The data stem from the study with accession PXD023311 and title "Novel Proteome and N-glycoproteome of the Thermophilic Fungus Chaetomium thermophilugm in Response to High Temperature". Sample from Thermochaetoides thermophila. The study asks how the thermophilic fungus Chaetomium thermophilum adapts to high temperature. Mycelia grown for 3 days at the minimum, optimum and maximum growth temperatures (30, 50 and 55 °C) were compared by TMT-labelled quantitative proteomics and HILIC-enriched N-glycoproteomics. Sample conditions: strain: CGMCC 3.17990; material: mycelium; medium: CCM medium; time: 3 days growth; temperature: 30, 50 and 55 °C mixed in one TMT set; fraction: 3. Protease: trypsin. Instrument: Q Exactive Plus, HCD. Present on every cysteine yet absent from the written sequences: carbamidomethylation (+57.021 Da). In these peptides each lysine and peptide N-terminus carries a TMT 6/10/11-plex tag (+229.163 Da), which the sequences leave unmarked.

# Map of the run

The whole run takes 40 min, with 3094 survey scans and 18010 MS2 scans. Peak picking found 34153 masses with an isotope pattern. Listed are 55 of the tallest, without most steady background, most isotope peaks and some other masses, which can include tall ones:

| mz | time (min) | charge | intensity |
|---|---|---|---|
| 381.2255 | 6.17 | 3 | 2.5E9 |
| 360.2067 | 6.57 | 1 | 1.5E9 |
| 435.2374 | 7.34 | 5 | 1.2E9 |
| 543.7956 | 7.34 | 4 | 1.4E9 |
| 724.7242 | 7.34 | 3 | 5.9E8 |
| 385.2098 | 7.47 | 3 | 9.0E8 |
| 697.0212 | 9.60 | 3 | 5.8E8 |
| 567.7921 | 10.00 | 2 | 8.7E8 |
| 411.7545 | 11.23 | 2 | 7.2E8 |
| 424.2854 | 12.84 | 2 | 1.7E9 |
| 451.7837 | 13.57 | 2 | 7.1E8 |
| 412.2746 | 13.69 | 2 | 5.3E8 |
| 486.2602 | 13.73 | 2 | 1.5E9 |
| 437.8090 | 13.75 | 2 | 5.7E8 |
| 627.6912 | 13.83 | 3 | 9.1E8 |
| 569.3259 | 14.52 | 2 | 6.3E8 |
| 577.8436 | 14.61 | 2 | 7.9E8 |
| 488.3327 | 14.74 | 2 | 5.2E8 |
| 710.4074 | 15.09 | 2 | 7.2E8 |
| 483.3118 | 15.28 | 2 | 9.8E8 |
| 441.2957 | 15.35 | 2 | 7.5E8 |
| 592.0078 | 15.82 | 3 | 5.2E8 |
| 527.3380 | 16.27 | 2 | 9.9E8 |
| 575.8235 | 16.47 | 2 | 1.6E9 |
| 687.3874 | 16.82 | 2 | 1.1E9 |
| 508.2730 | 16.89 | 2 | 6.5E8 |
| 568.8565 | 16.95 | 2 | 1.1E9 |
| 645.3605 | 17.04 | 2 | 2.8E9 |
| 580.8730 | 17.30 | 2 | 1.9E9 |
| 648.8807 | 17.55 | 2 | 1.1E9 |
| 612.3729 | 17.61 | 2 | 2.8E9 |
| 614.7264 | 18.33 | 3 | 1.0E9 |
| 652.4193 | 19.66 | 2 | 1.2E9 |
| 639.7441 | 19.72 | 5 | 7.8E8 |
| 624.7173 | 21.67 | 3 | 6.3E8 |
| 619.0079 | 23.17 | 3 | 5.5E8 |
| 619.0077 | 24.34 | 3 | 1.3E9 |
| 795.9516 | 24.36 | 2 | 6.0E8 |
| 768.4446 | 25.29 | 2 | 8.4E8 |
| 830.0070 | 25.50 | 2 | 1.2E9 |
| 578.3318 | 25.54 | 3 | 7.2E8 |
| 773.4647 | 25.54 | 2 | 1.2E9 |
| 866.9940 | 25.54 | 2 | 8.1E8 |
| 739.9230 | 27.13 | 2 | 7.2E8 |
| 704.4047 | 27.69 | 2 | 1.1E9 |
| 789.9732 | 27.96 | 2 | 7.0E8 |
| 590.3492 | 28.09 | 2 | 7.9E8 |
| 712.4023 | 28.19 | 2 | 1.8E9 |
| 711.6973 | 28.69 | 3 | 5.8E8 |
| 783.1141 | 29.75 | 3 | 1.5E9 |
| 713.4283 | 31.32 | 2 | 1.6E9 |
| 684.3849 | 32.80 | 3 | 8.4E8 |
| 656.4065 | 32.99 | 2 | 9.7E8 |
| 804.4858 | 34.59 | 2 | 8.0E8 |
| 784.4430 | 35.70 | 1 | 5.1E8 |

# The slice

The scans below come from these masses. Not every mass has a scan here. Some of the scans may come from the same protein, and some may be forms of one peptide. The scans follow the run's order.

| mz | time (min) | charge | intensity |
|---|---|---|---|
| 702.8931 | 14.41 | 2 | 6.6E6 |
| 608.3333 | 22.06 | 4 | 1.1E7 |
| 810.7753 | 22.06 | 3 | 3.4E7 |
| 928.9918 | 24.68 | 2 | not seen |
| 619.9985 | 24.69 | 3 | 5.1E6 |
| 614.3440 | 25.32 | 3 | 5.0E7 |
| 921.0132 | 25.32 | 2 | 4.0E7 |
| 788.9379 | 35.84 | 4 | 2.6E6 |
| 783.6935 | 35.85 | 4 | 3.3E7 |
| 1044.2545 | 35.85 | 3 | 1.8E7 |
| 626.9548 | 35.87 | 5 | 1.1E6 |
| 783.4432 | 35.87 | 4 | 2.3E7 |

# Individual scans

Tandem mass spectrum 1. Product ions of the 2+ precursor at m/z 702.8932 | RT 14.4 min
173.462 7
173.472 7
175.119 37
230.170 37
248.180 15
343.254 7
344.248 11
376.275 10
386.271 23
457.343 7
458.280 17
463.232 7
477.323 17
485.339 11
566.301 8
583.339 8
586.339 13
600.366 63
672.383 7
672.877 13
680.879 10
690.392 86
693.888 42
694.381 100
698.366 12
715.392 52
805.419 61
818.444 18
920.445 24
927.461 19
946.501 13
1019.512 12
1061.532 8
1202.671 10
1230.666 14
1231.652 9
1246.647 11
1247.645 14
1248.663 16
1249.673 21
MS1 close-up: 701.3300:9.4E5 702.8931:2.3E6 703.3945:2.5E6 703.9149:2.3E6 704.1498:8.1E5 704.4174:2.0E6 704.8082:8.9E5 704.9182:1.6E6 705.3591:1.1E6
Rank 1: LDGAPEDTK selected as M+1, confident
Labelled peaks: {"230.170": "cleaved tag", "343.254": "b1", "376.275": "y1", "458.280": "b2", "477.323": "y2", "586.339": "b4", "818.444": "y5", "927.461": "b7", "946.501": "y7", "1061.532": "y8"}

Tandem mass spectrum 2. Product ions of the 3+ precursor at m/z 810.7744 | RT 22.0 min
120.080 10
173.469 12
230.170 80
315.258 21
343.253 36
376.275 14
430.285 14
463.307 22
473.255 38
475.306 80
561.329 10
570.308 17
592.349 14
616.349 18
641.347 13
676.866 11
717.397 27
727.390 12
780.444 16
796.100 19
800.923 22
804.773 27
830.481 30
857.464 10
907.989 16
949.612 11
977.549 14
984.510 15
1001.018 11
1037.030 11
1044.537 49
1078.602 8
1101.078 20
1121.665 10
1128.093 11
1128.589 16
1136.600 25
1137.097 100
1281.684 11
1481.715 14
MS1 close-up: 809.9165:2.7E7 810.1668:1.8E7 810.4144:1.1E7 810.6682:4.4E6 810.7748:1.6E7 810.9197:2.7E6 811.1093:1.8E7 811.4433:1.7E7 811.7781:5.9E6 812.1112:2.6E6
Rank 1: ISGETIFTACGDKESK, confident
Labelled peaks: {"120.080": "F immonium", "230.170": "cleaved tag", "315.258": "a1", "343.253": "b1", "376.275": "y1", "430.285": "b2", "463.307": "y2", "475.306": "y4(2+)", "561.329": "y6(2+)", "592.349": "y3", "616.349": "b4", "641.347": "y7(2+)", "676.866": "y8(2+)", "717.397": "b5", "727.390": "y9(2+)", "800.923": "y10(2+)", "804.773": "precursor-H2O(3+)", "830.481": "b6", "857.464": "y11(2+)", "907.989": "y12(2+)", "949.612": "y4", "977.549": "b7", "984.510": "b14(2+)", "1001.018": "y14(2+)", "1044.537": "y15(2+)", "1078.602": "b8", "1121.665": "y6", "1281.684": "y7", "1481.715": "b12"}

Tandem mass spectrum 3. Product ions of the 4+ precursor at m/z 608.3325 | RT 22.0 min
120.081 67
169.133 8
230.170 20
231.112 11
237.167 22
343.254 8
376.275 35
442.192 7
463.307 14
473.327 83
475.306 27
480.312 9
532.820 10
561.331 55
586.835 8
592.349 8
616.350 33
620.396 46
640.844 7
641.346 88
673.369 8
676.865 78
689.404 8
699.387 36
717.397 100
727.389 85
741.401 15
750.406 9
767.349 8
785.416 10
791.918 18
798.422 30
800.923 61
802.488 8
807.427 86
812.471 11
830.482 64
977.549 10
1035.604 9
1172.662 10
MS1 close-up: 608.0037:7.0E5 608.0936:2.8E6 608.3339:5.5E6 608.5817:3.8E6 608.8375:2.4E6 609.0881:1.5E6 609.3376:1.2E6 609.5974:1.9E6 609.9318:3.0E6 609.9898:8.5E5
Same neutral mass as scan 2, at another charge and at about the same time. The peaks in common include scan 2's y2, y3, y4(2+), y6(2+), y7(2+), y8(2+), y9(2+) and y10(2+).
Rank 1: ISGETIFTACGDKESK, confident
Labelled peaks: {"120.081": "F immonium", "230.170": "cleaved tag", "343.254": "b1", "376.275": "y1", "463.307": "y2", "475.306": "y4(2+)", "532.820": "y5(2+)", "561.331": "y6(2+)", "592.349": "y3", "616.350": "b4", "641.346": "y7(2+)", "676.865": "y8(2+)", "689.404": "a5", "699.387": "b5-H2O", "717.397": "b5", "727.389": "y9(2+)", "791.918": "y10-H2O(2+)", "800.923": "y10(2+)", "802.488": "a6", "812.471": "b6-H2O", "830.482": "b6", "977.549": "b7"}

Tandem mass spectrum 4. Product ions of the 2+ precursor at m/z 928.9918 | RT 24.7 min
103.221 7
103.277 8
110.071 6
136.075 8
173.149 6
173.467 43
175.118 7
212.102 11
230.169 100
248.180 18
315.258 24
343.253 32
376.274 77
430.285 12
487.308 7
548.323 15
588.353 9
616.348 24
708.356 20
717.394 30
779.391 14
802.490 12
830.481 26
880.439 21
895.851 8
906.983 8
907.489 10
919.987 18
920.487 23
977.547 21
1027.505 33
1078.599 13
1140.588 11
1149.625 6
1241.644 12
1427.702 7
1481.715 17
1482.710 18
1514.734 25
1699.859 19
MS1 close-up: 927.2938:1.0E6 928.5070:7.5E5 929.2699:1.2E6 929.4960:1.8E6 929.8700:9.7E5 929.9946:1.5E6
Compared with scan 3, the neutral mass is about 573.33 Da lighter. Shared peaks include that scan's b1, b4, b5, b6, b7 and y1.
Rank 1: ISGETIFTACGDK, confident
Labelled peaks: {"230.169": "cleaved tag", "315.258": "a1", "343.253": "b1", "376.274": "y1", "430.285": "b2", "487.308": "b3", "548.323": "y3", "588.353": "a4", "616.348": "b4", "708.356": "y4", "717.394": "b5", "779.391": "y5", "802.490": "a6", "830.481": "b6", "880.439": "y6", "919.987": "precursor-H2O(2+)", "920.487": "precursor-NH3(2+)", "977.547": "b7", "1027.505": "y7", "1078.599": "b8", "1140.588": "y8", "1149.625": "b9", "1241.644": "y9", "1427.702": "y11", "1481.715": "b12", "1482.710": "b12 M+1", "1514.734": "y12"}

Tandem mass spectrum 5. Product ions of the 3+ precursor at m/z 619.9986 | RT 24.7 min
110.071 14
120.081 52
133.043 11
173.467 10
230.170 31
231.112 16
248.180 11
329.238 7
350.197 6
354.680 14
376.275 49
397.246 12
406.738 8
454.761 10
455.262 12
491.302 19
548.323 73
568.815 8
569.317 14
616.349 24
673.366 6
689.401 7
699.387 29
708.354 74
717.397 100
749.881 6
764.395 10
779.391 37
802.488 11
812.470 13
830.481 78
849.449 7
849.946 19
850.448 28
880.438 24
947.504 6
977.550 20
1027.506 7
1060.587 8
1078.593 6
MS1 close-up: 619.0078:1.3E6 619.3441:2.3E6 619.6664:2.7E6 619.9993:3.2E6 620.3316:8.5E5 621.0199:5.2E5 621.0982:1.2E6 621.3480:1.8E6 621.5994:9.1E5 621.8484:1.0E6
Rank 1: ISGETIFTACGDK selected as M+1, confident
Labelled peaks: {"120.081": "F immonium", "133.043": "C(cam) immonium", "230.170": "cleaved tag", "354.680": "y4(2+)", "376.275": "y1", "491.302": "y2", "548.323": "y3", "616.349": "b4", "689.401": "a5", "699.387": "b5-H2O", "708.354": "y4", "717.397": "b5", "779.391": "y5", "802.488": "a6", "812.470": "b6-H2O", "830.481": "b6", "880.438": "y6", "977.550": "b7", "1027.506": "y7", "1060.587": "b8-H2O", "1078.593": "b8"}

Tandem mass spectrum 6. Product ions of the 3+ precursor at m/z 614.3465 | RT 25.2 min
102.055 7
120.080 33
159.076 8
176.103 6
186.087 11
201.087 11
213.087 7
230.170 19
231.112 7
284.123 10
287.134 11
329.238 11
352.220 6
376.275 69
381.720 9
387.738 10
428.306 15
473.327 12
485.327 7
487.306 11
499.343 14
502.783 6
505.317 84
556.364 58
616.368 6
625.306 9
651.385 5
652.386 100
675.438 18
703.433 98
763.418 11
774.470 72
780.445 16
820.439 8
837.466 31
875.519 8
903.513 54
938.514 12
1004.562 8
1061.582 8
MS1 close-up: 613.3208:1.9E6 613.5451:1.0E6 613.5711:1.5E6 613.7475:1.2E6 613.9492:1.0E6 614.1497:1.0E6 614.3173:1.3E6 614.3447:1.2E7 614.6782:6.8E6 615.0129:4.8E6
Rank 1: VVAGFAETGQFEK, confident
Labelled peaks: {"102.055": "E immonium", "120.080": "F immonium", "159.076": "int TG", "186.087": "int GQ", "201.087": "int AE", "230.170": "cleaved tag", "287.134": "int TGQ", "329.238": "b1", "376.275": "y1", "381.720": "y4-H2O(2+)", "428.306": "b2", "487.306": "y2-H2O", "499.343": "b3", "505.317": "y2", "556.364": "b4", "652.386": "y3", "675.438": "a5", "703.433": "b5", "763.418": "y4-NH3", "774.470": "b6", "780.445": "y4", "820.439": "y5-NH3", "837.466": "y5", "875.519": "a7", "903.513": "b7", "938.514": "y6", "1004.562": "b8", "1061.582": "b9"}

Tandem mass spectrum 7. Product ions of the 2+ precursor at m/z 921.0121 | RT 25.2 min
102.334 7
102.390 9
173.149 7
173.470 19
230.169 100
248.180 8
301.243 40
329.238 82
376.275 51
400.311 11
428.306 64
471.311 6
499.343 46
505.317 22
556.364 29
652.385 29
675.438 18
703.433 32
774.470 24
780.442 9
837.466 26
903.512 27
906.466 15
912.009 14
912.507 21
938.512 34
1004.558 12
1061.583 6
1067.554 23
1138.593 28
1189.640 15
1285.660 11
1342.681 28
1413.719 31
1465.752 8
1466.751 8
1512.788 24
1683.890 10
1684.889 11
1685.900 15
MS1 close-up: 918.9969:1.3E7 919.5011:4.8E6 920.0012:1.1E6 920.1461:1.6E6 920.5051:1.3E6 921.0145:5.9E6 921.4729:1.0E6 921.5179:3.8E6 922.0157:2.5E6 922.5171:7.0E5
The same neutral mass as scan 6, at another charge and at about the same time. The peaks in common include that scan's b8, b9, y1, y2, y3, y4, y5 and y6.
Rank 1: VVAGFAETGQFEK, confident
Labelled peaks: {"230.169": "cleaved tag", "301.243": "a1", "329.238": "b1", "376.275": "y1", "400.311": "a2", "428.306": "b2", "499.343": "b3", "505.317": "y2", "556.364": "b4", "652.385": "y3", "675.438": "a5", "703.433": "b5", "774.470": "b6", "780.442": "y4", "837.466": "y5", "903.512": "b7", "912.009": "precursor-H2O(2+)", "912.507": "precursor-NH3(2+)", "938.512": "y6", "1004.558": "b8", "1061.583": "b9", "1067.554": "y7", "1138.593": "y8", "1189.640": "b10", "1285.660": "y9", "1342.681": "y10", "1413.719": "y11", "1465.752": "b12", "1466.751": "b12 M+1", "1512.788": "y12"}

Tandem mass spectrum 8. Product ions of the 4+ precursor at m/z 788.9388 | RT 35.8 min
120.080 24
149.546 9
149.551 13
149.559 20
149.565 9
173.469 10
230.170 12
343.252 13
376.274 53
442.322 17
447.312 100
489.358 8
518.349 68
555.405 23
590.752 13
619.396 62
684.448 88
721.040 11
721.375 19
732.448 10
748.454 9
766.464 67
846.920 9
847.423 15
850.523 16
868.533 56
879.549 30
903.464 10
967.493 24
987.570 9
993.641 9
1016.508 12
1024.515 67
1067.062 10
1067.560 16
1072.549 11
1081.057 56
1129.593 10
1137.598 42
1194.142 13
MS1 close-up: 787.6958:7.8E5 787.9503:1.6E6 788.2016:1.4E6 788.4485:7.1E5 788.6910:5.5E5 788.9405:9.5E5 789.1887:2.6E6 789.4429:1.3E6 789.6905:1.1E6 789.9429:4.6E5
Rank 1: IVLEPSPFSDNQNLQNLLIFTAAK + a sodium ion in place of a proton (+21.982 Da) (site open), tentative
Labelled peaks: {"120.080": "F immonium", "230.170": "cleaved tag", "343.252": "b1", "376.274": "y1", "442.322": "b2", "447.312": "y2", "518.349": "y3", "555.405": "b3", "619.396": "y4", "684.448": "b4", "748.454": "y5-H2O", "766.464": "y5", "850.523": "b6-H2O", "868.533": "b6", "879.549": "y6"}

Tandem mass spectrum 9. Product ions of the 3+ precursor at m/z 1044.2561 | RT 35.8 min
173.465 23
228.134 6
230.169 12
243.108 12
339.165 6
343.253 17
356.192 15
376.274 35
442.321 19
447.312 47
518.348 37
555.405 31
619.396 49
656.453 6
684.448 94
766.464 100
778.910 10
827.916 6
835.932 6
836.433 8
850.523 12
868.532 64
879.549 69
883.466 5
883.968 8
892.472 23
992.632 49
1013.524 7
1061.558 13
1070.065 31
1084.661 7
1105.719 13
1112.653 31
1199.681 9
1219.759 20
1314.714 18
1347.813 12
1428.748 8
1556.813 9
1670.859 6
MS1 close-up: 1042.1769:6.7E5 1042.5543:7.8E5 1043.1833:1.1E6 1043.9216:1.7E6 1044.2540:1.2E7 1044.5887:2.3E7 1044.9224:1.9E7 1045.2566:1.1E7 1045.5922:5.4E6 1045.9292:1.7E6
Rank 1: IVLEPSPFSDNQNLQNLLIFTAAK, confident
Labelled peaks: {"228.134": "int NL", "230.169": "cleaved tag", "243.108": "int NQ", "343.253": "b1", "356.192": "int QNL", "376.274": "y1", "442.321": "b2", "447.312": "y2", "518.348": "y3", "555.405": "b3", "619.396": "y4", "656.453": "a4", "684.448": "b4", "766.464": "y5", "850.523": "b6-H2O", "868.532": "b6", "879.549": "y6", "992.632": "y7", "1084.661": "a8", "1105.719": "y8", "1112.653": "b8", "1199.681": "b9", "1219.759": "y9", "1314.714": "b10", "1347.813": "y10", "1428.748": "b11", "1556.813": "b12", "1670.859": "b13"}

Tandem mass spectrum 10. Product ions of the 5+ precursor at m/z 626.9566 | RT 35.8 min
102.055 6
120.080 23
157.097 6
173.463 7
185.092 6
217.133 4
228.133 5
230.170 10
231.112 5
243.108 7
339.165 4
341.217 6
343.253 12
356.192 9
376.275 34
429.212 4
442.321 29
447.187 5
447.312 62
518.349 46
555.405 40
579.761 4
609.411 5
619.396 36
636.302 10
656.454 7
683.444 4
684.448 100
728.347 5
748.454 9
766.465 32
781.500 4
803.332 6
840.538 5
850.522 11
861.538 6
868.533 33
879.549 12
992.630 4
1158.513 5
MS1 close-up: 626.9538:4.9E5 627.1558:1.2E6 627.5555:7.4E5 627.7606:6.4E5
The same neutral mass as scan 9, at another charge and at about the same time. The peaks in common include that scan's b6, y1, y2, y3, y4, y5, y6 and y7.
Rank 1: IVLEPSPFSDNQNLQNLLIFTAAK, confident
Labelled peaks: {"102.055": "E immonium", "120.080": "F immonium", "157.097": "int PS-CO", "185.092": "int PS", "228.133": "int NL", "230.170": "cleaved tag", "243.108": "int NQ", "341.217": "int NLL", "343.253": "b1", "356.192": "int QNL", "376.275": "y1", "429.212": "int PSPF", "442.321": "b2", "447.187": "int PFSD", "447.312": "y2", "518.349": "y3", "555.405": "b3", "619.396": "y4", "656.454": "a4", "684.448": "b4", "748.454": "y5-H2O", "766.465": "y5", "781.500": "b5", "840.538": "a6", "850.522": "b6-H2O", "861.538": "y6-H2O", "868.533": "b6", "879.549": "y6", "992.630": "y7"}

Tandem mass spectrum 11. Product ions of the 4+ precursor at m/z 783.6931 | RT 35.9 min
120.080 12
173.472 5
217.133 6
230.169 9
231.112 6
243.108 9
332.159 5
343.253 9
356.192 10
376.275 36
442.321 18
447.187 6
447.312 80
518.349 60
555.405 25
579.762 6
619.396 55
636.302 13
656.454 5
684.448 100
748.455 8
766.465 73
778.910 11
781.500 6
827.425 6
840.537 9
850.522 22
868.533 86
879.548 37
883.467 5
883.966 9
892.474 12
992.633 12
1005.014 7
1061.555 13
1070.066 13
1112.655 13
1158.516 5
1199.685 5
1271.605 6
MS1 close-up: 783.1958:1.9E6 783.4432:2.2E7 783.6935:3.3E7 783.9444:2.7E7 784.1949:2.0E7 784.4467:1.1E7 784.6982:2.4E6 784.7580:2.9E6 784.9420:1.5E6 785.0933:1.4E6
Rank 1: IVLEPSPFSDNQNLQNLLIFTAAK selected as M+1, confident
Labelled peaks: {"120.080": "F immonium", "230.169": "cleaved tag", "243.108": "int NQ", "332.159": "int SPF", "343.253": "b1", "356.192": "int QNL", "376.275": "y1", "442.321": "b2", "447.187": "int PFSD", "447.312": "y2", "518.349": "y3", "555.405": "b3", "619.396": "y4", "656.454": "a4", "684.448": "b4", "748.455": "y5-H2O", "766.465": "y5", "781.500": "b5", "840.537": "a6", "850.522": "b6-H2O", "868.533": "b6", "879.548": "y6", "992.633": "y7", "1112.655": "b8", "1199.685": "b9"}

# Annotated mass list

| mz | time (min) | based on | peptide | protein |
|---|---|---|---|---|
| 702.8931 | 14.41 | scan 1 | LDGAPEDTK selected as M+1 | Clathrin heavy chain (G0SHQ1) |
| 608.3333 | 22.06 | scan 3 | ISGETIFTACGDKESK | Clathrin heavy chain (G0SHQ1) |
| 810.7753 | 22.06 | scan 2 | ISGETIFTACGDKESK | Clathrin heavy chain (G0SHQ1) |
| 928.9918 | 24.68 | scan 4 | ISGETIFTACGDK | Clathrin heavy chain (G0SHQ1) |
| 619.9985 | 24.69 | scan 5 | ISGETIFTACGDK selected as M+1 | Clathrin heavy chain (G0SHQ1) |
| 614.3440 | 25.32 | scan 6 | VVAGFAETGQFEK | Clathrin heavy chain (G0SHQ1) |
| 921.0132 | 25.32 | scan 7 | VVAGFAETGQFEK | Clathrin heavy chain (G0SHQ1) |
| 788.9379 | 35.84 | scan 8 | IVLEPSPFSDNQNLQNLLIFTAAK with a sodium ion in place of a proton (+21.982 Da); the site is not settled (only a guess) | Clathrin heavy chain (G0SHQ1), if the peptide is right |
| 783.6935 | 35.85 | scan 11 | IVLEPSPFSDNQNLQNLLIFTAAK selected as M+1 | Clathrin heavy chain (G0SHQ1) |
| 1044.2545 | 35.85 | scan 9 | IVLEPSPFSDNQNLQNLLIFTAAK | Clathrin heavy chain (G0SHQ1) |
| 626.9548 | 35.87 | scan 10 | IVLEPSPFSDNQNLQNLLIFTAAK | Clathrin heavy chain (G0SHQ1) |
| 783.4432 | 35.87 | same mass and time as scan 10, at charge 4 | IVLEPSPFSDNQNLQNLLIFTAAK | Clathrin heavy chain (G0SHQ1) |

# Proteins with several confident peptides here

- Scans 1, 2, 3, 4, 5, 6, 7, 9, 10 and 11: 5 peptides of Clathrin heavy chain (CTHT_0072960, G0SHQ1, Chaetomium thermophilum). These scans cover residues 211-219, 302-317, 491-503 and 1019-1042 of its 1682 residues. Scan 8 may belong here too.